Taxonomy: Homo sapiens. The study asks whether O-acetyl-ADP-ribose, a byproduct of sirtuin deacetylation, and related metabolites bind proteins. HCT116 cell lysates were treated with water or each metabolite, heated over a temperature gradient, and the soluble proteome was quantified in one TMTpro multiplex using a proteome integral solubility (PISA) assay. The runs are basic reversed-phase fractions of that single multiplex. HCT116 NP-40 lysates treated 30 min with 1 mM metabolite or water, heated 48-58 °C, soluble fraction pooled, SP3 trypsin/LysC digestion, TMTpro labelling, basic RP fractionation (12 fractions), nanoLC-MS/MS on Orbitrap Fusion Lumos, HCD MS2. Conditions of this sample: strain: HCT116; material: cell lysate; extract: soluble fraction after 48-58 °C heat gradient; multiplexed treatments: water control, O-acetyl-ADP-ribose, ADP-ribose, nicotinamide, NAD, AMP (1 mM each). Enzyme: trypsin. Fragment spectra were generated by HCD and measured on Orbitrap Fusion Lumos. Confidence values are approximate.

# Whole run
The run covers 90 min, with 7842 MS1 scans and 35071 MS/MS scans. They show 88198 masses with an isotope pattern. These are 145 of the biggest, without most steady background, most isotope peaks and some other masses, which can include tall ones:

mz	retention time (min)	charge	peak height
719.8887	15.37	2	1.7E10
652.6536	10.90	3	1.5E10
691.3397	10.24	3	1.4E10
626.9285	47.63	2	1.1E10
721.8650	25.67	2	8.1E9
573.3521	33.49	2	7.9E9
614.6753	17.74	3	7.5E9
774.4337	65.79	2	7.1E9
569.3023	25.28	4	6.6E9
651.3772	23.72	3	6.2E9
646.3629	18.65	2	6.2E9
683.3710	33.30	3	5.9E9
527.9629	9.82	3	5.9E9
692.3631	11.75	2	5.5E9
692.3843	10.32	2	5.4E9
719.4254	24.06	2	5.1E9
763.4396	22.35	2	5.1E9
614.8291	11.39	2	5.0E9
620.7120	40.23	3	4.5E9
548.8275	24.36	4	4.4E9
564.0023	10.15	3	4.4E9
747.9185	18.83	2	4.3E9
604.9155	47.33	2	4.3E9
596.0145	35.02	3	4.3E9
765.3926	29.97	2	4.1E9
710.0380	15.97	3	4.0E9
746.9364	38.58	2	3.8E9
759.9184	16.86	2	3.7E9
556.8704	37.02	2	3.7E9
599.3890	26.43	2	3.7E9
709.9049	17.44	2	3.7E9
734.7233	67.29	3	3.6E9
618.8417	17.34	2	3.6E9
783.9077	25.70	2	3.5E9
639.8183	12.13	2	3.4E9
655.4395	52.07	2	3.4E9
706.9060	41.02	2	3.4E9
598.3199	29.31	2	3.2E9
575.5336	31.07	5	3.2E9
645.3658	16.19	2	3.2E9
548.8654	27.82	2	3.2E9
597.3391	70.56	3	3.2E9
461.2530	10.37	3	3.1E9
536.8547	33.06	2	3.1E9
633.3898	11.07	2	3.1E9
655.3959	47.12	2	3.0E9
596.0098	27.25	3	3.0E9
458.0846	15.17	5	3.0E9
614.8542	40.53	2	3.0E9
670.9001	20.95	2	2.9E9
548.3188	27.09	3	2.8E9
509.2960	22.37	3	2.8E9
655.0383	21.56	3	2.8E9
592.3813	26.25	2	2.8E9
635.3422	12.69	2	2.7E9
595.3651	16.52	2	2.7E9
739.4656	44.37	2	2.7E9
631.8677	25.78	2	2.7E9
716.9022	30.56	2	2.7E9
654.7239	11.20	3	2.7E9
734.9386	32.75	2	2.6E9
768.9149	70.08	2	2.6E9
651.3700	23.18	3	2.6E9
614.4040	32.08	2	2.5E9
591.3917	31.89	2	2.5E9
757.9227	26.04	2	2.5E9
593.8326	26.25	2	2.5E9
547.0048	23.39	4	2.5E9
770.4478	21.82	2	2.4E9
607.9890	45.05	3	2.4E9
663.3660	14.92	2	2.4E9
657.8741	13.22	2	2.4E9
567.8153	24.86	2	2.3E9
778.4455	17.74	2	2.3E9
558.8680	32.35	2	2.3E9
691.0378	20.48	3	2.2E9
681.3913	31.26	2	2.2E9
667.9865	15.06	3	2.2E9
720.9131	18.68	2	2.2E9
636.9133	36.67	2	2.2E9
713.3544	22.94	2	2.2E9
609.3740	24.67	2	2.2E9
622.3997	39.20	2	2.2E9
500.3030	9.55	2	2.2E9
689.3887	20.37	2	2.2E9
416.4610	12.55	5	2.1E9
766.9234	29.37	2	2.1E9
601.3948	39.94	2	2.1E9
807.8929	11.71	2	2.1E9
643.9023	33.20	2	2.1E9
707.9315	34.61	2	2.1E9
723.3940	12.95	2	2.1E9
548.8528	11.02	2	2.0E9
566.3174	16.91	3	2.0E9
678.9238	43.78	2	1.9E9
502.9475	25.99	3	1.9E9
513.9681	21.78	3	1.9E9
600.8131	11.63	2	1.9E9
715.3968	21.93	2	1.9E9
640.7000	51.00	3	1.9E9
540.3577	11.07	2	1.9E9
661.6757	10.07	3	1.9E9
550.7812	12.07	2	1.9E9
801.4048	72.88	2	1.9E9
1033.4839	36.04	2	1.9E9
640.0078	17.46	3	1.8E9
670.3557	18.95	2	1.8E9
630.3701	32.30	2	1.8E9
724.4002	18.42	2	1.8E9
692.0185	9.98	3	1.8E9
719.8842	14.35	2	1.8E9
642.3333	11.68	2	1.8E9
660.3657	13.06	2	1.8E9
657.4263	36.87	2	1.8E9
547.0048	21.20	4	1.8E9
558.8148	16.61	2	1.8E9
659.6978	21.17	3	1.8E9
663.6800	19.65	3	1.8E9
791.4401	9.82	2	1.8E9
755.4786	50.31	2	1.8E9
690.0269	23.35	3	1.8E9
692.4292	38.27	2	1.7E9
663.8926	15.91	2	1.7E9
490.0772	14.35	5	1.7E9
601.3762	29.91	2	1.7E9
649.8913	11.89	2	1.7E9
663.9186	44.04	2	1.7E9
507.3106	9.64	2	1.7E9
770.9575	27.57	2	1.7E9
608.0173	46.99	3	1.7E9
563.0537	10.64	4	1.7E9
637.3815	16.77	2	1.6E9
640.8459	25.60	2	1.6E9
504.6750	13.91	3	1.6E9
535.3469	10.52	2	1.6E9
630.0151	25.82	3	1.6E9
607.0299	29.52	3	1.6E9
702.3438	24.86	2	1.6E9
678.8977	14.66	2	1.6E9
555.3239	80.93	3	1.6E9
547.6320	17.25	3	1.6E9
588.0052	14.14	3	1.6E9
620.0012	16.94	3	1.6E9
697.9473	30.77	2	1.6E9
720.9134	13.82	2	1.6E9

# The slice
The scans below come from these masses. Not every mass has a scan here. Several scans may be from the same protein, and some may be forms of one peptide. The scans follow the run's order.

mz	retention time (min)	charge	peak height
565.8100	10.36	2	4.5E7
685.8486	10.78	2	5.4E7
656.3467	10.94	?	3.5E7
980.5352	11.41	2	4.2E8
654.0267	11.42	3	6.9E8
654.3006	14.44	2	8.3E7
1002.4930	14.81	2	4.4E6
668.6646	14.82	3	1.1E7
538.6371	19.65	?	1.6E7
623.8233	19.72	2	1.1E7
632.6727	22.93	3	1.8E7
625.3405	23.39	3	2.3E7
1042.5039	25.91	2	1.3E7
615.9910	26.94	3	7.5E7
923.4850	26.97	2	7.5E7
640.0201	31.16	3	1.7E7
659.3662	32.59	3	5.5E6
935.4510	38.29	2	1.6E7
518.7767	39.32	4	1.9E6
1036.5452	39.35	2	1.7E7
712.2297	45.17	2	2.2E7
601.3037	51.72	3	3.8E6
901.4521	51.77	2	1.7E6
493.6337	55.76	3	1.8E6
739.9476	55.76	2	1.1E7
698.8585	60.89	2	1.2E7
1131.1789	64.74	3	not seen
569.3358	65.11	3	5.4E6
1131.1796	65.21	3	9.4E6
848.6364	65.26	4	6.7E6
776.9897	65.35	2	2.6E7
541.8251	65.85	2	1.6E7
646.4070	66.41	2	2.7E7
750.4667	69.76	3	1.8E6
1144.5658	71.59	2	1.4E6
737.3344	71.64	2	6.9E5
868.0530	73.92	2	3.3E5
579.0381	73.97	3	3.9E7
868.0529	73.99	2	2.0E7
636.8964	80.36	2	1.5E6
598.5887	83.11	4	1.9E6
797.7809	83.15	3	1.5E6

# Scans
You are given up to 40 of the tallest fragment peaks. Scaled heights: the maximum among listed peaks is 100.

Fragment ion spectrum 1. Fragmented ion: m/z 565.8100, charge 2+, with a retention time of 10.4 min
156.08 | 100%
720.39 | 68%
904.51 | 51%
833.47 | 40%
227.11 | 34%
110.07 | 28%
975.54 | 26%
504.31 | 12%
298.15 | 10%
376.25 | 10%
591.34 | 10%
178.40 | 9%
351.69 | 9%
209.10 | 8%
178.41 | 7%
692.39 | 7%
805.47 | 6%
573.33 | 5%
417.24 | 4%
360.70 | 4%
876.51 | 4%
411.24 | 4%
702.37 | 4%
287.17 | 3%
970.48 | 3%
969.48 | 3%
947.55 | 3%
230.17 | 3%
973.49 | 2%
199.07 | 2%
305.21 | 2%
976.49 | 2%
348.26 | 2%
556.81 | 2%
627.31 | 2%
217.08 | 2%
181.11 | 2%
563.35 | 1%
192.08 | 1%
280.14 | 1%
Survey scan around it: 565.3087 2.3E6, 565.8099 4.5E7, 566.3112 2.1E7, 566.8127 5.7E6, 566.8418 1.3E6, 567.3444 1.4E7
Peak labels: y1 +H (156.08), y2 +A (227.11), y3 +A (298.15), y4 +L (411.24), y6 +SE (627.31), b1 +(tmtpro)-A (376.25), b2 +Q (504.31), b3 +S (591.34), b4 +E (720.39), b5 +L (833.47), b6 +A (904.51), b7 +A (975.54), y2-H2O (209.10), y3-H2O (280.14), b3-H2O (573.33), b4-H2O (702.37), a1 (348.26), a3 (563.35), a4 (692.39), a5 (805.47), a6 (876.51), a7 (947.55), prec-H2O++ (556.81), SE-H2O internal (199.07), SE internal (217.08), Imm-H (110.07), tag ion (305.21)
Sequence: (tmtpro)-AQSELAAH [0.99]
Protein: Proteasome subunit alpha type-1 (PSMA1, P25786)

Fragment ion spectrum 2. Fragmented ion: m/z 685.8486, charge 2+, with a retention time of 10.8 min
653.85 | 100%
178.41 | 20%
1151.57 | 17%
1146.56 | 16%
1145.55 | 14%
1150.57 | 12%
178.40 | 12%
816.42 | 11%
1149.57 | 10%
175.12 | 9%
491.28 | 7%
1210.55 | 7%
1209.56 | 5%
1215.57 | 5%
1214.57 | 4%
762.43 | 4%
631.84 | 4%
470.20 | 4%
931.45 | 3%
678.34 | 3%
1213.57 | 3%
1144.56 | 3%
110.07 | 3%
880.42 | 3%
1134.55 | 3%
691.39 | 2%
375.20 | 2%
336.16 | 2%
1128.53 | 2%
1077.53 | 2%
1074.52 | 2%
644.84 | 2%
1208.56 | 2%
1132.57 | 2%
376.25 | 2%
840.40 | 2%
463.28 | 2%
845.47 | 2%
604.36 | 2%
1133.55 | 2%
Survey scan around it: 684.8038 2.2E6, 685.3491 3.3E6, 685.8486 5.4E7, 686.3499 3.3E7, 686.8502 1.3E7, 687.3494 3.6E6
Peak labels: y1 +R (175.12), y3 +AE (375.20), y8 (880.42), b1 +(tmtpro)-A (376.25), b2 +D (491.28), b3 +L (604.36), b4 +S (691.39), b5 +A (762.43), y8-CH4SO (816.42), y9-CH4SO (931.45), b6-CH4SO (845.47), a2 (463.28), prec-CH4SO++ (653.85)
Sequence: (tmtpro)-ADLSAM(ox)SAER [0.90]
Protein: Serpin B9 (SERPINB9, P50453)

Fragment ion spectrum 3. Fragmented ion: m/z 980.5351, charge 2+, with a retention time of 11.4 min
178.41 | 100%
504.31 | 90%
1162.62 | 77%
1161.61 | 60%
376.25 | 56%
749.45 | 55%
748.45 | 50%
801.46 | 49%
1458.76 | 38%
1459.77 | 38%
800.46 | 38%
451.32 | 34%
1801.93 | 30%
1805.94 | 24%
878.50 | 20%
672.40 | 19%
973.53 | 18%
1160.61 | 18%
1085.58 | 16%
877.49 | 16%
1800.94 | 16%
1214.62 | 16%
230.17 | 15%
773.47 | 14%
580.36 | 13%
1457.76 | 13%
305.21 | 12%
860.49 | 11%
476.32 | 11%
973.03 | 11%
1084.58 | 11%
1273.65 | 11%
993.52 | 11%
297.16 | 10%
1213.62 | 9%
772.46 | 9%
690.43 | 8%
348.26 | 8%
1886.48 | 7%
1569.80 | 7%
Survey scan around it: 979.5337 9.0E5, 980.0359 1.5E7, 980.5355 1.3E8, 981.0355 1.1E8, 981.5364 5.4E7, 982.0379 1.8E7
Peak labels: y1 +K(tmtpro) (451.32), y2 +E (580.36), y4 +PA (748.45), y5 +E (877.49), y8 +PAD (1160.61), b1 +(tmtpro)-A (376.25), b2 +Q (504.31), b4 +PA (672.40), b5 +Q (800.46), a1 (348.26), a2 (476.32), a5 (772.46), QPA internal (297.16), tag ion (305.21)
Sequence: (tmtpro)-AQPAQPADEPAEK(tmtpro) [0.99]
Protein: Proteasome subunit alpha type-1 (PSMA1, P25786)

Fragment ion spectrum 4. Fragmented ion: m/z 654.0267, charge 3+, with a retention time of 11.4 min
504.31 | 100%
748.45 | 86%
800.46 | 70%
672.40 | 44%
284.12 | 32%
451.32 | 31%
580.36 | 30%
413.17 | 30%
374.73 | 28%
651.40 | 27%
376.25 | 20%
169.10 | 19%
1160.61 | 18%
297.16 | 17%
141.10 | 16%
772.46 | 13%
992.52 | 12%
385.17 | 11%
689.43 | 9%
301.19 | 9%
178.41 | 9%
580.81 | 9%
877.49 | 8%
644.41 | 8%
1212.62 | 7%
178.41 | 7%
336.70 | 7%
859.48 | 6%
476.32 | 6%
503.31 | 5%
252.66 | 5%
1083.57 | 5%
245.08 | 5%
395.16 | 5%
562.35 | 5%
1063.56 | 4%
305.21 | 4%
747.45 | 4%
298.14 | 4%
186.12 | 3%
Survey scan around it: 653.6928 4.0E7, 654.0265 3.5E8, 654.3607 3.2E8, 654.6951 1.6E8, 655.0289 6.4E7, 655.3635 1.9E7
Same neutral mass as scan 3, in a different charge state and at about the same time. The peaks in common include that scan's b2, b4, b5, y1, y2, y4, y5 and y8.
Peak labels: y1 +K(tmtpro) (451.32), y2 +E (580.36), y3 +A (651.40), y4 +P (748.45), y4++ (374.73), y5 +E (877.49), y6 +D (992.52), y7 +A (1063.56), y8 +P (1160.61), y8++ (580.81), b1 +(tmtpro)-A (376.25), b2 +Q (504.31), b4 +PA (672.40), b5 +Q (800.46), b8 +PAD (1083.57), b9 +E (1212.62), y2-H2O (562.35), y5-H2O (859.48), a2 (476.32), a4 (644.41), a5 (772.46), PA-CO internal (141.10), PA internal (169.10), DE internal (245.08), PAD internal (284.12), QPA internal (297.16), EPA internal (298.14), PADE internal (413.17), tag ion (305.21)
Sequence: (tmtpro)-AQPAQPADEPAEK(tmtpro) [0.99]
Protein: Proteasome subunit alpha type-1 (PSMA1, P25786)

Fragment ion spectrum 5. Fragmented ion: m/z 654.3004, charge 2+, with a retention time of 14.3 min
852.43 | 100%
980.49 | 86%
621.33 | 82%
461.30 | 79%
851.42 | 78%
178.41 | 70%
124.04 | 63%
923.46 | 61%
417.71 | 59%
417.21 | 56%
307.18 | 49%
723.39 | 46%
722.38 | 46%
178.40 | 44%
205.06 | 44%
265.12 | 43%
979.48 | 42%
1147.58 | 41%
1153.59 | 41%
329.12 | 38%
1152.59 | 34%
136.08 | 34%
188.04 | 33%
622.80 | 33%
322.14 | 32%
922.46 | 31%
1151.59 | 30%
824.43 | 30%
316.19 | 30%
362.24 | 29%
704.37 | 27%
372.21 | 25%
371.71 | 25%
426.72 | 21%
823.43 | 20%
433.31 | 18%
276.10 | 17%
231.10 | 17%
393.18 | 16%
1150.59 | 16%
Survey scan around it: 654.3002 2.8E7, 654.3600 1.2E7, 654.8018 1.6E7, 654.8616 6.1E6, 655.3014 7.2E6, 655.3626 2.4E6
Peak labels: y2 +M(ox)Y (329.12), b1 +(tmtpro)-G (362.24), b2 +V (461.30), b3 +C(cam) (621.33), b4 +T (722.38), b5 +E (851.42), b6 +A (922.46), b7 +G (979.48), y2-CH4SO (265.12), y3-CH4SO (322.14), y4-CH4SO (393.18), b4-H2O (704.37), a2 (433.31), a5 (823.43), AGM(ox) internal (276.10), Imm-Y (136.08)
Sequence: (tmtpro)-GVC(cam)TEAGM(ox)Y [0.99]
Protein: 26S proteasome regulatory subunit 8 (PSMC5, P62195)

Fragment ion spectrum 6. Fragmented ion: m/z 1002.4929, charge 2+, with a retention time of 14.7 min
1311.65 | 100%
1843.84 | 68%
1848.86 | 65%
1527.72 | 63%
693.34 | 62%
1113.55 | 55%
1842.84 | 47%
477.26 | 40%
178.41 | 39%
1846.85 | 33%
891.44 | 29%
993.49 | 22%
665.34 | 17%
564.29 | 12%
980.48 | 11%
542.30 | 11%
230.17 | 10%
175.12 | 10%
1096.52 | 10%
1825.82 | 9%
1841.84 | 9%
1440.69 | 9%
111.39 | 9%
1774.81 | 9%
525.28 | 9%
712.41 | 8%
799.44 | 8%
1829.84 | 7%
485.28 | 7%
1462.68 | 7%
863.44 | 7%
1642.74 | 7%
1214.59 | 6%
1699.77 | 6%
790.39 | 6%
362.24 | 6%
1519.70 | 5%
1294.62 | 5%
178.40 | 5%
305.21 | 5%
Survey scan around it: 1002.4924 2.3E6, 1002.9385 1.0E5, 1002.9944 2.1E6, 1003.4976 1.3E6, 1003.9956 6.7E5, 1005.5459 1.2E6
Peak labels: y1 +R (175.12), y5 (485.28), y6 +G (542.30), y8 +GL (712.41), y9 +S (799.44), y12 +PGC(cam) (1113.55), y13 +T (1214.59), y14 +P (1311.65), y15 +E (1440.69), y16 +S (1527.72), y17 +D (1642.74), b1 +(tmtpro)-G (362.24), b2 +D (477.26), b3 +S (564.29), b4 +E (693.34), b5 +P (790.39), b6 +T (891.44), b12 (1462.68), b13 +G (1519.70), y6-NH3 (525.28), y12-NH3 (1096.52), y14-NH3 (1294.62), a4 (665.34), a6 (863.44), prec-H2O++ (993.49), tag ion (305.21)
Sequence: (tmtpro)-GDSEPTPGC(cam)SGLGPGGVR [0.99]
Protein: tRNA-splicing endonuclease subunit Sen15 (TSEN15, Q8WW01)

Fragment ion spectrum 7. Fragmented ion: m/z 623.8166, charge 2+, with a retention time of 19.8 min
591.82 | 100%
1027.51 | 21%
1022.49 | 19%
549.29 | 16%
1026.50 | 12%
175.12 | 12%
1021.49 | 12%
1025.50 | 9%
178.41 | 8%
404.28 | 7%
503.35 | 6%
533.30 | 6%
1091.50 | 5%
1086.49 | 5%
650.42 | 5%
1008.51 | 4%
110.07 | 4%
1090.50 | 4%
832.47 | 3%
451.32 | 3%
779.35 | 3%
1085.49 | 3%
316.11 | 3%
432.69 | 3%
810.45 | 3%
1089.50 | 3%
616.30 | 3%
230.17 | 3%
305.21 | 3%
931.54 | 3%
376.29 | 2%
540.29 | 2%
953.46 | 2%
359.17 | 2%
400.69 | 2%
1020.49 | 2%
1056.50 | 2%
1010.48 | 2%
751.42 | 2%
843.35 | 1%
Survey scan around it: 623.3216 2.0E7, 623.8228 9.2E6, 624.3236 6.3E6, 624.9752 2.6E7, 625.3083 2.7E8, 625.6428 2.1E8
Peak labels: y1 +R (175.12), y6 (843.35), b1 +(tmtpro)-V (404.28), b2 +V (503.35), b3 +F (650.42), b4 +C(cam) (810.45), y6-CH4SO (779.35), b6-CH4SO (1008.51), a1 (376.29), prec-CH4SO++ (591.82), tag ion (305.21)
Sequence: (tmtpro)-VVFC(cam)M(ox)DR [0.90]
Protein: DnaJ homolog subfamily C member 7 (DNAJC7, Q99615)

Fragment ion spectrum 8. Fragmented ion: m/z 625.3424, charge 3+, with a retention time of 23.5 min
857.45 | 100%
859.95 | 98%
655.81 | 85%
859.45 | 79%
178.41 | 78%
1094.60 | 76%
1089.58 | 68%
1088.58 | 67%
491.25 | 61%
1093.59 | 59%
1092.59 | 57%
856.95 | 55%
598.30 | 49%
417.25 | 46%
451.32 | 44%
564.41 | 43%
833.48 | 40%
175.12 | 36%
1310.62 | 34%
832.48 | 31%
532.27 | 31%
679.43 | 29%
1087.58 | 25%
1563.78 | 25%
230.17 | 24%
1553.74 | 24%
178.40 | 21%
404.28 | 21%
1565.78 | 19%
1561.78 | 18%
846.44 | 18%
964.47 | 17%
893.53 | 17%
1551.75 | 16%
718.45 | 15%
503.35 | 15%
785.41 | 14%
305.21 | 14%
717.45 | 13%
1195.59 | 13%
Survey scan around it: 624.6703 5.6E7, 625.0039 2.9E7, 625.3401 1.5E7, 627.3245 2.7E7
Peak labels: y1 +K(tmtpro) (451.32), y2 +I (564.41), y3 +D (679.43), y5 +VD (893.53), b5++ (491.25), b7 +VD (1195.59), b7++ (598.30), b8 +D (1310.62), b8++ (655.81), b5-NH3 (964.47), b6-NH3++ (532.27), tag ion (305.21)
Sequence: (tmtpro)-FEREDVDDIK(tmtpro) [0.90]
Protein: Synaptosomal-associated protein 47 (SNAP47, Q5SQN1)

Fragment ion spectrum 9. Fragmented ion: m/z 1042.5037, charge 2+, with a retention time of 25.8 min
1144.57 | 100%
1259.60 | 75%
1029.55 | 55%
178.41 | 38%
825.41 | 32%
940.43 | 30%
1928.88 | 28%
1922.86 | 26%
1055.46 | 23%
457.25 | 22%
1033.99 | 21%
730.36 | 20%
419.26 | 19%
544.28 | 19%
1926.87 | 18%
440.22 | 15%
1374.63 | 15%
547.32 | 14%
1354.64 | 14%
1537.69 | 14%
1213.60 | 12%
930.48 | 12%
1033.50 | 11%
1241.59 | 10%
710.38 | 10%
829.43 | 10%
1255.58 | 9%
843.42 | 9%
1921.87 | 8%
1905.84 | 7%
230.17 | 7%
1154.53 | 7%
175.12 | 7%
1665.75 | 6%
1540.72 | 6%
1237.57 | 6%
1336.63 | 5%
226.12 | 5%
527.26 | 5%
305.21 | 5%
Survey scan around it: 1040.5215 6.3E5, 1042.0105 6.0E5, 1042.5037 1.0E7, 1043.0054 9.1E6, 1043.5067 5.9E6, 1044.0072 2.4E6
Peak labels: y1 +R (175.12), y4 +PQG (457.25), y5 +S (544.28), y6 +W (730.36), y7 +V (829.43), y8 +T (930.48), y9 +V (1029.55), y10 +D (1144.57), y11 +N(deam) (1259.60), y12 +D (1374.63), y13 +Y (1537.69), y14 +Q (1665.75), b1 +(tmtpro)-N (419.26), b2 +Q (547.32), b3 +Y (710.38), b4 +D (825.41), b5 +N(deam) (940.43), b6 +D (1055.46), b7 +V (1154.53), b8 +T (1255.58), b9 +V (1354.64), b10 +W (1540.72), y4-NH3 (440.22), y5-NH3 (527.26), y11-H2O (1241.59), b8-H2O (1237.57), b9-H2O (1336.63), prec-H2O++ (1033.50), prec-NH3++ (1033.99), PQ internal (226.12), tag ion (305.21)
Sequence: (tmtpro)-NQYDN(deam)DVTVWSPQGR [0.99]
Protein: Proteasome subunit alpha type-1 (PSMA1, P25786)

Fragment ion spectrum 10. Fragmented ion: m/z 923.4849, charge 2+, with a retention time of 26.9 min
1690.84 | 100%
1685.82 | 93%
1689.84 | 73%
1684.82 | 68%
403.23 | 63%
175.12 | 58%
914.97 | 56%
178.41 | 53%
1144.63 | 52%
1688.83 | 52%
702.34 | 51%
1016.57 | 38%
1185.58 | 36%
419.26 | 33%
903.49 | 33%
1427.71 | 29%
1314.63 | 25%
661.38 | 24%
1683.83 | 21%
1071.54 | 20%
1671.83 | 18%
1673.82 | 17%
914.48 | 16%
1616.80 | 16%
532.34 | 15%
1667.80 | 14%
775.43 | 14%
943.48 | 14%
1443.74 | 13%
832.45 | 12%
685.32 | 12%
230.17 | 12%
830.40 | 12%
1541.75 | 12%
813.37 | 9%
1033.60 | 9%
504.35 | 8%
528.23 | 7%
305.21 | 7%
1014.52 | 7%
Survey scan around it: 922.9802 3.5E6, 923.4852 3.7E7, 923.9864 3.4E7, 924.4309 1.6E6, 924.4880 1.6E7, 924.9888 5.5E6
Peak labels: y1 +R (175.12), y3 +LD (403.23), y6 +PSD (702.34), y7 +Q (830.40), y8 +L (943.48), y9 +A (1014.52), y10 +G (1071.54), y11 +N (1185.58), y12 +E (1314.63), y13 +L (1427.71), b1 +(tmtpro)-N (419.26), b2 +L (532.34), b3 +E (661.38), b4 +N (775.43), b5 +G (832.45), b6 +A (903.49), b7 +L (1016.57), b8 +Q (1144.63), b11 +PSD (1443.74), y6-NH3 (685.32), y7-NH3 (813.37), a2 (504.35), prec-H2O++ (914.48), prec-NH3++ (914.97), PSDLD internal (528.23), tag ion (305.21)
Sequence: (tmtpro)-NLENGALQPSDLDR [0.99]
Protein: Serine/threonine-protein kinase 24 (STK24, Q9Y6E0)

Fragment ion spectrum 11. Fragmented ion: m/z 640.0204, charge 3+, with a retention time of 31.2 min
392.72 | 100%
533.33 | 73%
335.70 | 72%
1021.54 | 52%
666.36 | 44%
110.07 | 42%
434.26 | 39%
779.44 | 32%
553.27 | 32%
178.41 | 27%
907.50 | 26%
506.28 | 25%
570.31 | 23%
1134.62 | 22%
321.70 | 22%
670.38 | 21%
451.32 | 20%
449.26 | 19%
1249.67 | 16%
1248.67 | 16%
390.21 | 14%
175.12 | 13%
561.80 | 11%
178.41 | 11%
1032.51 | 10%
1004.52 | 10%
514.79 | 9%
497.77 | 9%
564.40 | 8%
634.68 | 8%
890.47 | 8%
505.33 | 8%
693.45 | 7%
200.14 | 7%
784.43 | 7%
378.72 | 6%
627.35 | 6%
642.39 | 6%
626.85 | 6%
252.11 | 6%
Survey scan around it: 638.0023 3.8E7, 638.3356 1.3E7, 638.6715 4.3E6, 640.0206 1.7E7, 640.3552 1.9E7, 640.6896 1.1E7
Peak labels: y1 +R (175.12), y3 +SQ (390.21), y4 +Y (553.27), y5 +L (666.36), y6 +L (779.44), y7 +Q (907.50), y8 +N (1021.54), y9 +L (1134.62), y10 +N (1248.67), b1 +(tmtpro)-E (434.26), b2 +V (533.33), b3 +H (670.38), b3++ (335.70), b4 +N (784.43), b4++ (392.72), b5++ +L (449.26), b6++ +N (506.28), b7++ +Q (570.31), b8++ +L (626.85), y7-NH3 (890.47), y8-NH3 (1004.52), b6-NH3++ (497.77), b7-NH3++ (561.80), a2 (505.33), a3 (642.39), HN internal (252.11), Imm-H (110.07), b8++ M+1 (627.35), y10 M+1 (1249.67)
Sequence: (tmtpro)-EVHNLNQLLYSQR [0.99]
Protein: Centrosomal protein of 55 kDa (CEP55, Q53EZ4)

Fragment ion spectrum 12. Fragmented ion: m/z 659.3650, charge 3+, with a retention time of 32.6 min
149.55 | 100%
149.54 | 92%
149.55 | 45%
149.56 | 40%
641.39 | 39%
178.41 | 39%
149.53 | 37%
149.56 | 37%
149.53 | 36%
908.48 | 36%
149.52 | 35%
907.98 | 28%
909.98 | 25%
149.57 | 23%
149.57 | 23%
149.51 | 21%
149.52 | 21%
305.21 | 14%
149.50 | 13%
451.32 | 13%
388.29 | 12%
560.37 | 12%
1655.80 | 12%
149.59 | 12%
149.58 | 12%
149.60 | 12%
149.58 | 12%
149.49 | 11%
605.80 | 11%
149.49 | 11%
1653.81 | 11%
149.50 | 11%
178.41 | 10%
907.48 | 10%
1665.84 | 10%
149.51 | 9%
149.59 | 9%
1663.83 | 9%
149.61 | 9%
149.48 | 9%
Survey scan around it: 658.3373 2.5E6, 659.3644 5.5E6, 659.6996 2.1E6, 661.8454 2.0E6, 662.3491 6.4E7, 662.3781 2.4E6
Peak labels: y1 +K(tmtpro) (451.32), tag ion (305.21)
Sequence: (tmtpro)-ETLPAEQDLTTK(tmtpro) and a sodium ion in place of a proton (+21.982 Da), position not fixed by the fragments [0.40]
Protein: Proteasome subunit alpha type-1 (PSMA1, P25786), if the peptide is right

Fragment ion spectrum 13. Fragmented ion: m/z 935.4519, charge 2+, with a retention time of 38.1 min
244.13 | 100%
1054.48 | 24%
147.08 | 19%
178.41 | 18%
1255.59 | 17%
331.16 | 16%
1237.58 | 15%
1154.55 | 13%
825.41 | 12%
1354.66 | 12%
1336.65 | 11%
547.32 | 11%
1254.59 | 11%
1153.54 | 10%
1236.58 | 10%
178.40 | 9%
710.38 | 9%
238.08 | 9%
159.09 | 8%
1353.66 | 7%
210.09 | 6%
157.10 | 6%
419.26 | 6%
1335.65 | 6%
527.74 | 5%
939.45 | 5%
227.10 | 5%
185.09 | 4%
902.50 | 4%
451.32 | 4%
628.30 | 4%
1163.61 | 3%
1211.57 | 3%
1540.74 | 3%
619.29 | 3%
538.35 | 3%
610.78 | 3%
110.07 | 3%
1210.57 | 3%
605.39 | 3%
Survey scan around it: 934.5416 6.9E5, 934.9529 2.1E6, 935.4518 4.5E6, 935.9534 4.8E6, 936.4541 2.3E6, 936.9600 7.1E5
Compared with scan 9, this peptide measures about 214.10 Da lighter. Shared peaks include scan 9's b1, b2, b3 and b4.
Peak labels: y1 +Q (147.08), y2 +P (244.13), y3 +S (331.16), b1 +(tmtpro)-N (419.26), b2 +Q (547.32), b3 +Y (710.38), b4 +D (825.41), b5 +N (939.45), b6 +D (1054.48), b7 +V (1153.54), b8 +T (1254.59), b9 +V (1353.66), y2-NH3 (227.10), b8-H2O (1236.58), b9-H2O (1335.65), SP-CO internal (157.10), SP internal (185.09), Imm-W (159.09), b7 M+1 (1154.55), b8 M+1 (1255.59)
Sequence: (tmtpro)-NQYDNDVTVWSPQ [0.99]
Protein: Proteasome subunit alpha type-1 (PSMA1, P25786)

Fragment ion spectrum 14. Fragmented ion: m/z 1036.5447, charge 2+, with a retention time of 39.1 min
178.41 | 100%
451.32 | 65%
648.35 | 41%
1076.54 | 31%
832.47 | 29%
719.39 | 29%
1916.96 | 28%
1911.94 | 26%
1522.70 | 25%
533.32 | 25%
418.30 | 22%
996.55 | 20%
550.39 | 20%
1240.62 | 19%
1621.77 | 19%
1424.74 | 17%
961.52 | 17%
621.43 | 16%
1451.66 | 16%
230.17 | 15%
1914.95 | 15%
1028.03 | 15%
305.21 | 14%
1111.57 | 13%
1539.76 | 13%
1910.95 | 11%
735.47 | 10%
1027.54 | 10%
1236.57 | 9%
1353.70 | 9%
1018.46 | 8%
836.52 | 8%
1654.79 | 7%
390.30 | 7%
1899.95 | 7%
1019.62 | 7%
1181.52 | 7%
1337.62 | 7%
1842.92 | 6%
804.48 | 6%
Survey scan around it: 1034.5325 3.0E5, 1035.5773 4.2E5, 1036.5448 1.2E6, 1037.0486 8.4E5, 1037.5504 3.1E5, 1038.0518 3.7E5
Peak labels: y1 +K(tmtpro) (451.32), y2 +V (550.39), y3 +A (621.43), y4 +N (735.47), y5 +T (836.52), y6 +C(cam) (996.55), y7 +D (1111.57), y8 +E (1240.62), y9 +I (1353.70), y10 +A (1424.74), y11 +D (1539.76), y12 +D (1654.79), b1 +(tmtpro)-L (418.30), b2 +D (533.32), b3 +D (648.35), b4 +A (719.39), b5 +I (832.47), b6 +E (961.52), b7 +D (1076.54), b8 +C(cam) (1236.57), b9 +T (1337.62), b10 +N (1451.66), b11 +A (1522.70), b12 +V (1621.77), a1 (390.30), a5 (804.48), prec-H2O++ (1027.54), prec-NH3++ (1028.03), tag ion (305.21)
Sequence: (tmtpro)-LDDAIEDC(cam)TNAVK(tmtpro) [0.99]
Protein: DnaJ homolog subfamily C member 7 (DNAJC7, Q99615)

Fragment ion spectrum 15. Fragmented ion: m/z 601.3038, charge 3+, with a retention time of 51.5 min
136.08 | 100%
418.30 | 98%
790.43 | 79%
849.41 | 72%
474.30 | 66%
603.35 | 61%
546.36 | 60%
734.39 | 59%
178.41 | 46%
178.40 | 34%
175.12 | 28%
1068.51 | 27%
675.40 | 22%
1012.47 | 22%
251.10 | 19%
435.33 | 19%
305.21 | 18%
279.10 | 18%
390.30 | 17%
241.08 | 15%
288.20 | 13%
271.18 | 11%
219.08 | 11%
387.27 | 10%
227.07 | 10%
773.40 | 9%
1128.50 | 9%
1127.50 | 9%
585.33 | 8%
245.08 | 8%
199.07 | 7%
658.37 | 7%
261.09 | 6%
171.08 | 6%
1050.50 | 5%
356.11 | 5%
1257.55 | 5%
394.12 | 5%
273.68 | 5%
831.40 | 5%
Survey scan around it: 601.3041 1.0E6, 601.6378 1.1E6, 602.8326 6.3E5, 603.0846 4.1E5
Peak labels: y1 +R (175.12), y2 +L (288.20), y3 +V (387.27), y4 +S (474.30), y5 +E (603.35), y6 +M (734.39), y7 +D (849.41), y8 +Y (1012.47), y9 +D (1127.50), b1 +(tmtpro)-L (418.30), b2 +Q (546.36), b3 +E (675.40), b4 +D (790.43), b6 +YD (1068.51), y2-NH3 (271.18), y5-H2O (585.33), y7-H2O (831.40), b3-NH3 (658.37), b4-NH3 (773.40), b6-H2O (1050.50), a1 (390.30), ED-H2O internal (227.07), ED internal (245.08), DY-CO internal (251.10), ME internal (261.09), DY internal (279.10), DYD internal (394.12), Imm-Y (136.08), tag ion (305.21), y9 M+1 (1128.50)
Sequence: (tmtpro)-LQEDYDMESVLR [0.99]
Protein: Serpin B9 (SERPINB9, P50453)

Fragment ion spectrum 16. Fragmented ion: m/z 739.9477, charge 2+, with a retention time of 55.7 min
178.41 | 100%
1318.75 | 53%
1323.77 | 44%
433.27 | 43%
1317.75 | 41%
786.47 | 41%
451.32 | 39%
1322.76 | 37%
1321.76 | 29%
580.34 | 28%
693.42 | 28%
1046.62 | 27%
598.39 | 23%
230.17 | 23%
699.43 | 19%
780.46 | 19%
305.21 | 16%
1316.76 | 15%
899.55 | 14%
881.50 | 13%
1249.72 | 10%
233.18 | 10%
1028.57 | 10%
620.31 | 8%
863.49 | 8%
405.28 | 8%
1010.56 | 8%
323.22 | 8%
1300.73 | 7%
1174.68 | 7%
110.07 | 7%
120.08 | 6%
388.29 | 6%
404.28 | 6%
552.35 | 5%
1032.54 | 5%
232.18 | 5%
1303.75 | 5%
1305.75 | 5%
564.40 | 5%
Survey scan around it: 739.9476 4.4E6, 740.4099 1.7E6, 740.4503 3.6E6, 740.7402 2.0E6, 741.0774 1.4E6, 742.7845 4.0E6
Peak labels: y1 +K(tmtpro) (451.32), y2 +F (598.39), y3 +T (699.43), y4 +S (786.47), y5 +L (899.55), y6 +F (1046.62), b1 +(tmtpro)-Q (433.27), b2 +F (580.34), b3 +L (693.42), b4 +S (780.46), b5 +T (881.50), b6 +F (1028.57), b5-H2O (863.49), b6-H2O (1010.56), a1 (405.28), a2 (552.35), Imm-F (120.08), tag ion (305.21)
Sequence: (tmtpro)-QFLSTFK(tmtpro) [0.99]
Protein: Serpin B9 (SERPINB9, P50453)

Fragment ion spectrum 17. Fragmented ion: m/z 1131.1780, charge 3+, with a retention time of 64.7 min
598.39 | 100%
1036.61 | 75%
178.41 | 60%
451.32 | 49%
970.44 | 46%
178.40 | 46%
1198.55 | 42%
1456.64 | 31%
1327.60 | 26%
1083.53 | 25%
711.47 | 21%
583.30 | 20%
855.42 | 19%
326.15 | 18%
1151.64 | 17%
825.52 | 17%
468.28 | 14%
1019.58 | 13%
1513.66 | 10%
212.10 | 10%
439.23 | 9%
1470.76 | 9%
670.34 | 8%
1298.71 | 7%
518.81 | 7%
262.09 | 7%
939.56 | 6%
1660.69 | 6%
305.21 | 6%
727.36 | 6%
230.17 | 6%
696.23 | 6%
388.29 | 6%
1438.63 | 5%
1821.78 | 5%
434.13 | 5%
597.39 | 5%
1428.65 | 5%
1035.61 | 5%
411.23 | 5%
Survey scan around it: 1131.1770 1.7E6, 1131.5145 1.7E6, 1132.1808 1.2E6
Peak labels: y1 +K(tmtpro) (451.32), y2 +F (598.39), y3 +I (711.47), y4 +N (825.52), y5 +N (939.56), y6 +P (1036.61), y6++ (518.81), y7 +D (1151.64), y8 +F (1298.71), y10 +GD (1470.76), b1 +(tmtpro)-Y (468.28), b2 +D (583.30), b3 +S (670.34), b4 +G (727.36), b5 +Q (855.42), b6 +D (970.44), b7 +L (1083.53), b8 +D (1198.55), b9 +E (1327.60), b10 +E (1456.64), b11 +G (1513.66), b12 +M(ox) (1660.69), y6-NH3 (1019.58), b10-H2O (1438.63), a10 (1428.65), PN internal (212.10), M(ox)N internal (262.09), PNN internal (326.15), NM(ox)GD internal (434.13), PNNI internal (439.23), tag ion (305.21)
Sequence: (tmtpro)-YDSGQDLDEEGM(ox)NM(ox)GDFDPNNIFK(tmtpro) [0.99]
Protein: DnaJ homolog subfamily C member 7 (DNAJC7, Q99615)

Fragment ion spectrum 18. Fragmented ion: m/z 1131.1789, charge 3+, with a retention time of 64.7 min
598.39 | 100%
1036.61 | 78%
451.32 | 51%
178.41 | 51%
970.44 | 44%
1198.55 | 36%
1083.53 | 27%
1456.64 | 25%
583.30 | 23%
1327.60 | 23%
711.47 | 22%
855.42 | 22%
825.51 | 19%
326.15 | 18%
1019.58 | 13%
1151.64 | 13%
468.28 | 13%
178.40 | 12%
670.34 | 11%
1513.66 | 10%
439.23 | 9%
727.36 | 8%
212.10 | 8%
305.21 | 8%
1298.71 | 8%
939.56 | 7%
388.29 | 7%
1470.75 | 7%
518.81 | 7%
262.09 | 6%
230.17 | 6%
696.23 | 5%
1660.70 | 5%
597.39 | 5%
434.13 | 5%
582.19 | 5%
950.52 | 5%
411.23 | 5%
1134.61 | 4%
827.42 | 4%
Same precursor as scan 17 and at about the same time. Recurring here: that scan's y3, y4, y5, y6, y6++, y7, y8 and y10.
Peak labels: y1 +K(tmtpro) (451.32), y2 +F (598.39), y3 +I (711.47), y4 +N (825.51), y5 +N (939.56), y6 +P (1036.61), y6++ (518.81), y7 +D (1151.64), y8 +F (1298.71), y10 +GD (1470.75), b1 +(tmtpro)-Y (468.28), b2 +D (583.30), b3 +S (670.34), b4 +G (727.36), b5 +Q (855.42), b6 +D (970.44), b7 +L (1083.53), b8 +D (1198.55), b9 +E (1327.60), b10 +E (1456.64), b11 +G (1513.66), b12 +M(ox) (1660.70), y6-NH3 (1019.58), y7-NH3 (1134.61), a5 (827.42), PN internal (212.10), M(ox)N internal (262.09), PNN internal (326.15), NM(ox)GD internal (434.13), PNNI internal (439.23), tag ion (305.21)
Sequence: (tmtpro)-YDSGQDLDEEGM(ox)NM(ox)GDFDPNNIFK(tmtpro) [0.99]
Protein: DnaJ homolog subfamily C member 7 (DNAJC7, Q99615)

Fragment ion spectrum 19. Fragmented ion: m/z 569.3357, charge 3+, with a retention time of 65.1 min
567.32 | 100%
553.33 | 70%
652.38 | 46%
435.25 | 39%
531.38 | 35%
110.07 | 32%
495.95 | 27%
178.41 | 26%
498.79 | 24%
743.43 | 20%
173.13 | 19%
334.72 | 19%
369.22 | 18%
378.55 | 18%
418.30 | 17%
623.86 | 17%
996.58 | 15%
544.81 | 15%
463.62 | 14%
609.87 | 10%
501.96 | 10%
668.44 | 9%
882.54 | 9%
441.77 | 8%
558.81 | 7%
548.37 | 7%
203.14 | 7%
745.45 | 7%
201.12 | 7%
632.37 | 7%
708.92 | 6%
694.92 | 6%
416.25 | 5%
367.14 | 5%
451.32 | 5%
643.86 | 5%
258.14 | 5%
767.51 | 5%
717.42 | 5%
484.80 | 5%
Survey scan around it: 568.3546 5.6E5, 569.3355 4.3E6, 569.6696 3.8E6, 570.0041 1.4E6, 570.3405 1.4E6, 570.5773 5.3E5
Peak labels: y2 +IA (203.14), b1 +(tmtpro)-I (418.30), b2 +L (531.38), b3 +H (668.44), b3++ (334.72), b4 +V (767.51), b5 +D (882.54), b5++ (441.77), b6 +N (996.58), b6++ (498.79), b7++ +H (567.32), b8++ +I (623.86), b9++ +G (652.38), b10++ +I (708.92), b7-NH3++ (558.81), b9-NH3++ (643.86), b11-H2O++ (743.43), IS-CO internal (173.13), IS internal (201.12), GIS internal (258.14), DNH internal (367.14), Imm-H (110.07)
Sequence: (tmtpro)-ILHVDNHIGISIA [0.99]
Protein: Proteasome subunit alpha type-1 (PSMA1, P25786)

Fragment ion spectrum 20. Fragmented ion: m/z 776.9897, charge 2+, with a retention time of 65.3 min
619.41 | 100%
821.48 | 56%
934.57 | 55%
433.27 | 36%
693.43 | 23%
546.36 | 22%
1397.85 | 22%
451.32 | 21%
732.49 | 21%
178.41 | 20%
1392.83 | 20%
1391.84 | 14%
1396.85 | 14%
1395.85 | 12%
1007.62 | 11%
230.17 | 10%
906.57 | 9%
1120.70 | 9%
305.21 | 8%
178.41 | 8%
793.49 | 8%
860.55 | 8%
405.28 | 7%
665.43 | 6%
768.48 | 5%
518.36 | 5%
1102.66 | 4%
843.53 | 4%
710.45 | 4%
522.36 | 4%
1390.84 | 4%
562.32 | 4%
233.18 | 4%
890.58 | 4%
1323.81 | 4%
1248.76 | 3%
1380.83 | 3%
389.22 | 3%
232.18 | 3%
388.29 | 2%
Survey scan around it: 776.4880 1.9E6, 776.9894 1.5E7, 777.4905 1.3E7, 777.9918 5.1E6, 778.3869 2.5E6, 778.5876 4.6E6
Peak labels: y1 +K(tmtpro) (451.32), y2 +A (522.36), y3 +P (619.41), y4 +L (732.49), y5 +Q (860.55), y6 +F (1007.62), y7 +L (1120.70), b1 +(tmtpro)-Q (433.27), b2 +L (546.36), b3 +F (693.43), b4 +Q (821.48), b5 +L (934.57), b7 +PA (1102.66), y5-NH3 (843.53), a1 (405.28), a2 (518.36), a3 (665.43), a4 (793.49), a5 (906.57), prec-NH3++ (768.48), LFQ internal (389.22), tag ion (305.21)
Sequence: (tmtpro)-QLFQLPAK(tmtpro) [0.99]
Protein: Mortality factor 4-like protein 2 (MORF4L2, Q15014)

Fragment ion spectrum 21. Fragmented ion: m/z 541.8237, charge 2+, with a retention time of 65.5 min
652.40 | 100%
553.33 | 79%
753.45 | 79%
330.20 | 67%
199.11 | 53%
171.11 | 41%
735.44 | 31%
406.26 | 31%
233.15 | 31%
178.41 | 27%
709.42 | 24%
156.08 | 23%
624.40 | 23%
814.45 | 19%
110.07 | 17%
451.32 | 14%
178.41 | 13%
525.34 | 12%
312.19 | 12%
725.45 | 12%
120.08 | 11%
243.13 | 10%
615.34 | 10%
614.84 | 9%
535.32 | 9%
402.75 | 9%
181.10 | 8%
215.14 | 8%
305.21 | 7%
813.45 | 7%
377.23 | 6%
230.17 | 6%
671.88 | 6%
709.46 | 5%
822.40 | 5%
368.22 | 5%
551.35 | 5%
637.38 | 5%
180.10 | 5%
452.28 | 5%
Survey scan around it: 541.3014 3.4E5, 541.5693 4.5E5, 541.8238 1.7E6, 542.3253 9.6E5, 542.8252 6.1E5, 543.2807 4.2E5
Peak labels: none
Sequence: no confident match

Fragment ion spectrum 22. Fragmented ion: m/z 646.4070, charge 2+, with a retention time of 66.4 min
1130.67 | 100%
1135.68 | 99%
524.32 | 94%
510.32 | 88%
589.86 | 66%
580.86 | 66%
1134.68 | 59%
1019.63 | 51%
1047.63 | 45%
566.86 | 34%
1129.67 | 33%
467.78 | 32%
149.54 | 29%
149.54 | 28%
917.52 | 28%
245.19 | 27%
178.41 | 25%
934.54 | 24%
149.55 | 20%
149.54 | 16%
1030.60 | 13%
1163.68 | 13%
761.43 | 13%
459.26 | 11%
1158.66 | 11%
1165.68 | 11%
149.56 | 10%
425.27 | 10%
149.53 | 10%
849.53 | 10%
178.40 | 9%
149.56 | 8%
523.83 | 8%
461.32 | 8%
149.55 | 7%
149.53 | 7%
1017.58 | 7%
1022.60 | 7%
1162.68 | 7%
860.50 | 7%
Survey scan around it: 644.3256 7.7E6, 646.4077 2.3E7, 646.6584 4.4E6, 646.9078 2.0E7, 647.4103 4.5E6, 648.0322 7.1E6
Peak labels: y2 +LI (245.19), b1 +(tmtpro)-R (461.32), b6 (934.54), b6++ (467.78), b7 +L (1047.63), b7++ (524.32), b8++ +L (580.86), b4-NH3 (761.43), b5-NH3 (860.50), b6-NH3 (917.52), b6-NH3++ (459.26), b7-NH3 (1030.60), a7 (1019.63)
Sequence: (tmtpro)-RPYGVGLLI [0.98]
Protein: Proteasome subunit alpha type-1 (PSMA1, P25786)

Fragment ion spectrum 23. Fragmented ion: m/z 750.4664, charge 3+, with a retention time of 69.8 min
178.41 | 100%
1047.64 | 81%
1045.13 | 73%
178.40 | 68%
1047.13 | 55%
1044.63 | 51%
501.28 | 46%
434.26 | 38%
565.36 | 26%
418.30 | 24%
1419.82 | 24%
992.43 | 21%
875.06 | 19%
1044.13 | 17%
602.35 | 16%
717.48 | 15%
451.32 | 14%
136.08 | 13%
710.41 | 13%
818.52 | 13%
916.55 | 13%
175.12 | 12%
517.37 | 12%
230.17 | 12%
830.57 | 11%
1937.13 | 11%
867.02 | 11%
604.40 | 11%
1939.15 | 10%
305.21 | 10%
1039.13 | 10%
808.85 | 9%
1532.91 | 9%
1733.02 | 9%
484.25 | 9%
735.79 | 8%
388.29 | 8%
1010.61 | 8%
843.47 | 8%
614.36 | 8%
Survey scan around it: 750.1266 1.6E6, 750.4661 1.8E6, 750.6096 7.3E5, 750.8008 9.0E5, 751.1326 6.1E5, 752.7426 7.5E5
Peak labels: y1 +R (175.12), y4 +PTQ (501.28), y5 +I (614.36), y7 +TQ (843.47), y10 +GSK(tmtpro) (1419.82), y10++ (710.41), y11 +I (1532.91), y13 +SL (1733.02), y13++ (867.02), y14++ +V (916.55), b1 +(tmtpro)-L (418.30), b2 +V (517.37), b3 +S (604.40), b4 +L (717.48), b5 +I (830.57), b10++ (818.52), b11++ +I (875.06), y4-NH3 (484.25), tag ion (305.21)
Sequence: (tmtpro)-LVSLIGSK(tmtpro)TQIPTQR [0.99]
Protein: Proteasome subunit alpha type-1 (PSMA1, P25786)

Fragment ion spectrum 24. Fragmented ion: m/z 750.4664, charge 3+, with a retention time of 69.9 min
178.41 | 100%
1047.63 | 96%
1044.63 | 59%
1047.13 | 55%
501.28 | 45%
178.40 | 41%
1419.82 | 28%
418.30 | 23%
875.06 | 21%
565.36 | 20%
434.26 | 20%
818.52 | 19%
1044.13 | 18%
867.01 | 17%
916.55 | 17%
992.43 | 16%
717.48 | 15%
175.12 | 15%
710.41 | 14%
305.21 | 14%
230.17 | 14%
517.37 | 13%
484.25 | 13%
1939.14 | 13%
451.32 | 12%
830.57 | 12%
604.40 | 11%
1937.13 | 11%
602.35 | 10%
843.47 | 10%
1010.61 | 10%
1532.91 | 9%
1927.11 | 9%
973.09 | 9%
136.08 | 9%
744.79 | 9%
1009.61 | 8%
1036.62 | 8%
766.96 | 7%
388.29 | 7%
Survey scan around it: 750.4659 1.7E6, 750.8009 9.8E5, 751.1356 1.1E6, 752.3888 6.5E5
The same precursor as scan 23 and at about the same time. The peaks in common include scan 23's y1, y4, y7, y10, y10++, y11, y13++ and y14++.
Peak labels: y1 +R (175.12), y4 +PTQ (501.28), y7 +TQI (843.47), y10 +GSK(tmtpro) (1419.82), y10++ (710.41), y11 +I (1532.91), y11++ (766.96), y13++ +SL (867.01), y14++ +V (916.55), b1 +(tmtpro)-L (418.30), b2 +V (517.37), b3 +S (604.40), b4 +L (717.48), b5 +I (830.57), b10++ (818.52), b11++ +I (875.06), y4-NH3 (484.25), prec-NH3+++ (744.79), tag ion (305.21)
Sequence: (tmtpro)-LVSLIGSK(tmtpro)TQIPTQR [0.99]
Protein: Proteasome subunit alpha type-1 (PSMA1, P25786)

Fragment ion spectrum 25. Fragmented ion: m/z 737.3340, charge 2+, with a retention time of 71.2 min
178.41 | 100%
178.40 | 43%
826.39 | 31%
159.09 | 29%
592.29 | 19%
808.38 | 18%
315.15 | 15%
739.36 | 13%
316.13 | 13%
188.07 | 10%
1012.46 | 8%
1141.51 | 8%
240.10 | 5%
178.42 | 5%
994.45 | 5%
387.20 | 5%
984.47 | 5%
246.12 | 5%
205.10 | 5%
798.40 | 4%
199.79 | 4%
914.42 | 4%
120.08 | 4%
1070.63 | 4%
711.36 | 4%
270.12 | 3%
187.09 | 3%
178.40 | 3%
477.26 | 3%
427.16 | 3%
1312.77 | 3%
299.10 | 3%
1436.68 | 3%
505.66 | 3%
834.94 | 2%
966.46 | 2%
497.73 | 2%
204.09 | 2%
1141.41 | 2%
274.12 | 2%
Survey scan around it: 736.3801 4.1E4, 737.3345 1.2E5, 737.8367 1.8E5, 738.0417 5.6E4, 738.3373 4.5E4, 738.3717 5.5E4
Peak labels: y1 +W (205.10), b2 +(tmtpro)-GD (477.26), b3 +D (592.29), b4 +F (739.36), b5 +S (826.39), b6 +W (1012.46), b7 +E (1141.51), y1-H2O (187.09), y2-H2O (315.15), y2-NH3 (316.13), b5-H2O (808.38), b6-H2O (994.45), a4 (711.36), a5 (798.40), a6 (984.47), Imm-F (120.08), Imm-W (159.09)
Sequence: (tmtpro)-GDDFSWEQW [0.99]
Protein: Leptin receptor gene-related protein (LEPROT, O15243)

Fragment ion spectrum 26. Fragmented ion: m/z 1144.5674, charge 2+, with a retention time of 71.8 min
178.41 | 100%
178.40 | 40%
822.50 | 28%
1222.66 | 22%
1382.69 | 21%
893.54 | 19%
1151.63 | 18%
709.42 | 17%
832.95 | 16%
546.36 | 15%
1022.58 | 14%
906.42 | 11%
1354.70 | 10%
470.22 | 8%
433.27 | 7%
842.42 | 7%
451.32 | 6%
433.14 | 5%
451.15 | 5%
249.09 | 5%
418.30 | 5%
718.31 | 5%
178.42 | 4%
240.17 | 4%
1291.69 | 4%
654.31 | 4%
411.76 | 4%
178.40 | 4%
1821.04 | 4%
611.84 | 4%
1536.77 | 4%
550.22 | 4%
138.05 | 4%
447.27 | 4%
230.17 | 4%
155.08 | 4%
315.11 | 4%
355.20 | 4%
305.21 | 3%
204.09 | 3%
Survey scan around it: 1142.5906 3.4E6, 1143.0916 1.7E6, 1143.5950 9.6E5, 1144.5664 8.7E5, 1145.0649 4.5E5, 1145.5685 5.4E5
Peak labels: y9 (906.42), b2 +(tmtpro)-GA (433.27), b3 +I (546.36), b4 +Y (709.42), b5 +L (822.50), b6 +A (893.54), b7 +E (1022.58), b8 +E (1151.63), b9 +A (1222.66), b10 +C(cam) (1382.69), b12 +PG (1536.77), y9-CH4SO (842.42), a10 (1354.70), C(cam)PG internal (315.11), PGIS internal (355.20), SDTM(ox) internal (451.15), PGISD internal (470.22), tag ion (305.21)
Sequence: (tmtpro)-GAIYLAEEAC(cam)PGISDTM(ox)VA [0.85]
Protein: Serine/threonine-protein kinase 24 (STK24, Q9Y6E0)

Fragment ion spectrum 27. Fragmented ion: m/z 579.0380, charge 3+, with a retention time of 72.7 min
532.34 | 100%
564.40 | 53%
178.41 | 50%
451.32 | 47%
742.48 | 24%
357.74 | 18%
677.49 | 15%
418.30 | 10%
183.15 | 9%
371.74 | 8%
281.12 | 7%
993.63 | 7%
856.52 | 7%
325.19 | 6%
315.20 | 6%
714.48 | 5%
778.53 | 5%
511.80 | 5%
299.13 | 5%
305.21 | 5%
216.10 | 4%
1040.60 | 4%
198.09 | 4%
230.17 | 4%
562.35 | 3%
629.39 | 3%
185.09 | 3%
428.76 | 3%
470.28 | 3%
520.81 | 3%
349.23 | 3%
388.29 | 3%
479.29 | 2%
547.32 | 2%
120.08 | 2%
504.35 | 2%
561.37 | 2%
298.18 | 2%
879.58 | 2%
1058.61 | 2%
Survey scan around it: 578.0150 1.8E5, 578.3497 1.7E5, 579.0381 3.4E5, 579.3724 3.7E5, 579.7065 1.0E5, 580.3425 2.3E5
Peak labels: y1 +K(tmtpro) (451.32), y2 +L (564.40), y3 +L (677.49), y4 +T (778.53), y5 +T (879.58), y6 +N (993.63), b1 +(tmtpro)-L (418.30), b2 +N (532.34), b3 +P (629.39), b4 +I (742.48), b5 +N (856.52), b7 +TT (1058.61), b7-H2O (1040.60), a2 (504.35), a4 (714.48), NT-H2O internal (198.09), NT internal (216.10), NPI internal (325.19), tag ion (305.21)
Sequence: (tmtpro)-LNPINTTLLK(tmtpro) [0.99]
Protein: Protein NDRG3 (NDRG3, Q9UGV2)

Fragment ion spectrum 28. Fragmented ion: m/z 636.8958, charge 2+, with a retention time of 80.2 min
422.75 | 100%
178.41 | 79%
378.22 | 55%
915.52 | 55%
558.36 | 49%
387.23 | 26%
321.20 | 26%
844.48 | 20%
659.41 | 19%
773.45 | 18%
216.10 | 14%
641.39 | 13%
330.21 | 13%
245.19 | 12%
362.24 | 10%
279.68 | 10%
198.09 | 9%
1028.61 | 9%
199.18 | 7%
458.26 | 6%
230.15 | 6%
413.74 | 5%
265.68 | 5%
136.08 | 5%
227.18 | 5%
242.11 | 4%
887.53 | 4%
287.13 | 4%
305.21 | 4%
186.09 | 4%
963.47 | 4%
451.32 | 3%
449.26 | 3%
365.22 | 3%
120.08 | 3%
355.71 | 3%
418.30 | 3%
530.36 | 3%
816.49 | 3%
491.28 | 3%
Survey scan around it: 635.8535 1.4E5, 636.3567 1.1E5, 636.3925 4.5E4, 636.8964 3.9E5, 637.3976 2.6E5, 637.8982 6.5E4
Peak labels: y2 +LL (245.19), b1 +(tmtpro)-G (362.24), b3 +PV (558.36), b4 +T (659.41), b5 +N (773.45), b6 +A (844.48), b7 +A (915.52), b8 +I (1028.61), y2-H2O (227.18), b4-H2O (641.39), a3 (530.36), a6 (816.49), a7 (887.53), TNA internal (287.13), tag ion (305.21)
Sequence: (tmtpro)-GPVTNAAILL [0.99]
Protein: WD repeat-containing protein 18 (WDR18, Q9BV38)

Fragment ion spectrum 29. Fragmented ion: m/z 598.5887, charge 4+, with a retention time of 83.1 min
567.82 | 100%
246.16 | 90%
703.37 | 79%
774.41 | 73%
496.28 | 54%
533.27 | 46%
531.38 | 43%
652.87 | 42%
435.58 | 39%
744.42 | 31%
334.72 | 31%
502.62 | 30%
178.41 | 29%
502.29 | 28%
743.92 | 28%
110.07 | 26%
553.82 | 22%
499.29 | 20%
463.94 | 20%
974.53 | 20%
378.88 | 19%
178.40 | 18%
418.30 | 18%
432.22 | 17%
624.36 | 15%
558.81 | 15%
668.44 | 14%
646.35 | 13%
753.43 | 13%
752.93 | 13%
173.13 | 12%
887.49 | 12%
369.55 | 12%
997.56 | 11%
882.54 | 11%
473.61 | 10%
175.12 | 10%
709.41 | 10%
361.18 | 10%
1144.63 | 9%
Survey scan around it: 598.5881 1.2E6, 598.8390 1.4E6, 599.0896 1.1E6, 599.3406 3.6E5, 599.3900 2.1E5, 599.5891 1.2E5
Against scan 19, the neutral mass is about 685.34 Da heavier. Shared peaks include that scan's b1, b2, b3, b3++ and b5.
Peak labels: y1 +R (175.12), y2 +A (246.16), y3 +D (361.18), y4 +A (432.22), y5 +T (533.27), y6 +L (646.35), y7 +G (703.37), y8 +A (774.41), y9 +I (887.49), y10 +S (974.53), y12 +GI (1144.63), b1 +(tmtpro)-I (418.30), b2 +L (531.38), b3 +H (668.44), b3++ (334.72), b5 +VD (882.54), b6 +N(deam) (997.56), b6++ (499.29), b7++ +H (567.82), b7+++ (378.88), b8++ +I (624.36), b9++ +G (652.87), b9+++ (435.58), b10++ +I (709.41), b11++ +S (752.93), b11+++ (502.29), b7-H2O++ (558.81), b11-H2O++ (743.92), Imm-H (110.07), b11+++ M+1 (502.62), b11-H2O++ M+1 (744.42), b11++ M+1 (753.43)
Sequence: (tmtpro)-ILHVDN(deam)HIGISIAGLTADAR [0.99]
Protein: Proteasome subunit alpha type-1 (PSMA1, P25786)

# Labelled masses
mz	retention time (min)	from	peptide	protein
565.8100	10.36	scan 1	(tmtpro)-AQSELAAH	PSMA1
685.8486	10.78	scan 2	(tmtpro)-ADLSAM(ox)SAER	SERPINB9
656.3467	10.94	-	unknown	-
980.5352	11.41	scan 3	(tmtpro)-AQPAQPADEPAEK(tmtpro)	PSMA1
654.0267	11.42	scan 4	(tmtpro)-AQPAQPADEPAEK(tmtpro)	PSMA1
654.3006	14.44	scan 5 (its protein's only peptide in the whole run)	(tmtpro)-GVC(cam)TEAGM(ox)Y	PSMC5 (rests on one peptide)
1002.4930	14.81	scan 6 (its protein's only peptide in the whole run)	(tmtpro)-GDSEPTPGC(cam)SGLGPGGVR	TSEN15 (rests on one peptide)
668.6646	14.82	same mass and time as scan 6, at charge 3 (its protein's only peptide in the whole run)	(tmtpro)-GDSEPTPGC(cam)SGLGPGGVR	TSEN15 (rests on one peptide)
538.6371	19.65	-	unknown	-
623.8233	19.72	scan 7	(tmtpro)-VVFC(cam)M(ox)DR	DNAJC7
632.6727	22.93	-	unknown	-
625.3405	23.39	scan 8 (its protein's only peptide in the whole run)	(tmtpro)-FEREDVDDIK(tmtpro)	SNAP47 (rests on one peptide)
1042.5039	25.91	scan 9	(tmtpro)-NQYDN(deam)DVTVWSPQGR	PSMA1
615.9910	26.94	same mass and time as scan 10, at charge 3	(tmtpro)-NLENGALQPSDLDR	STK24
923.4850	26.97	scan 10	(tmtpro)-NLENGALQPSDLDR	STK24
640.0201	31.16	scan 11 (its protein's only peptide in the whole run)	(tmtpro)-EVHNLNQLLYSQR	CEP55 (rests on one peptide)
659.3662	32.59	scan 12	(tmtpro)-ETLPAEQDLTTK(tmtpro) + a sodium ion in place of a proton (+21.982 Da) (site open) (only a guess)	PSMA1, if the peptide is right
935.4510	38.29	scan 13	(tmtpro)-NQYDNDVTVWSPQ	PSMA1
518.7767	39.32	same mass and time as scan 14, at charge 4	(tmtpro)-LDDAIEDC(cam)TNAVK(tmtpro)	DNAJC7
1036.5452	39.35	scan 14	(tmtpro)-LDDAIEDC(cam)TNAVK(tmtpro)	DNAJC7
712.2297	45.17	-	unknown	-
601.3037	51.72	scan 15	(tmtpro)-LQEDYDMESVLR	SERPINB9
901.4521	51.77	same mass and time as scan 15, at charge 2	(tmtpro)-LQEDYDMESVLR	SERPINB9
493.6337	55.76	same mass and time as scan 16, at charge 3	(tmtpro)-QFLSTFK(tmtpro)	SERPINB9
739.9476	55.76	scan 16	(tmtpro)-QFLSTFK(tmtpro)	SERPINB9
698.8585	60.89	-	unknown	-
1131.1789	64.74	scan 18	(tmtpro)-YDSGQDLDEEGM(ox)NM(ox)GDFDPNNIFK(tmtpro)	DNAJC7
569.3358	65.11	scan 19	(tmtpro)-ILHVDNHIGISIA	PSMA1
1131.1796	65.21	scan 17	(tmtpro)-YDSGQDLDEEGM(ox)NM(ox)GDFDPNNIFK(tmtpro)	DNAJC7
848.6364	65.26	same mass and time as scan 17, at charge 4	(tmtpro)-YDSGQDLDEEGM(ox)NM(ox)GDFDPNNIFK(tmtpro)	DNAJC7
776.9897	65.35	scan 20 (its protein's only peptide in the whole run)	(tmtpro)-QLFQLPAK(tmtpro)	MORF4L2 (rests on one peptide)
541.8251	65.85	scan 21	unknown	-
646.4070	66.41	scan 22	(tmtpro)-RPYGVGLLI	PSMA1
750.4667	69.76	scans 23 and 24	(tmtpro)-LVSLIGSK(tmtpro)TQIPTQR	PSMA1
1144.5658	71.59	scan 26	(tmtpro)-GAIYLAEEAC(cam)PGISDTM(ox)VA	STK24
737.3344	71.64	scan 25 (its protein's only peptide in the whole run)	(tmtpro)-GDDFSWEQW	LEPROT (rests on one peptide)
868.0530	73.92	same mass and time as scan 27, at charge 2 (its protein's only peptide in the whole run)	(tmtpro)-LNPINTTLLK(tmtpro)	NDRG3 (rests on one peptide)
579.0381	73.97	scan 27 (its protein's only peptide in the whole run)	(tmtpro)-LNPINTTLLK(tmtpro)	NDRG3 (rests on one peptide)
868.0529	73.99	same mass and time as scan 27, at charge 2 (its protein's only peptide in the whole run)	(tmtpro)-LNPINTTLLK(tmtpro)	NDRG3 (rests on one peptide)
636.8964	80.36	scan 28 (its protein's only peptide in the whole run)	(tmtpro)-GPVTNAAILL	WDR18 (rests on one peptide)
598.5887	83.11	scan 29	(tmtpro)-ILHVDN(deam)HIGISIAGLTADAR	PSMA1
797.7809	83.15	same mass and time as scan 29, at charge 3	(tmtpro)-ILHVDN(deam)HIGISIAGLTADAR	PSMA1

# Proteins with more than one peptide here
- Scans 1, 3, 4, 9, 13, 19, 22, 23, 24 and 29: 8 peptides of Proteasome subunit alpha type-1 (PSMA1, P25786). These scans cover residues 4-18, 52-59, 63-82, 108-122, 126-134 and 244-256 of its 263 residues. Scan 12 may belong here too.
- Scans 2, 15 and 16: 3 peptides of Serpin B9 (SERPINB9, P50453). These scans cover residues 99-105, 274-285 and 298-307 of its 376 residues.
- Scans 7, 14, 17 and 18: 3 peptides of DnaJ homolog subfamily C member 7 (DNAJC7, Q99615). These scans cover residues 161-167, 310-322 and 447-470 of its 494 residues.
- Scans 10 and 26: 2 peptides of Serine/threonine-protein kinase 24 (STK24, Q9Y6E0). These scans cover residues 348-361 and 406-424 of its 443 residues.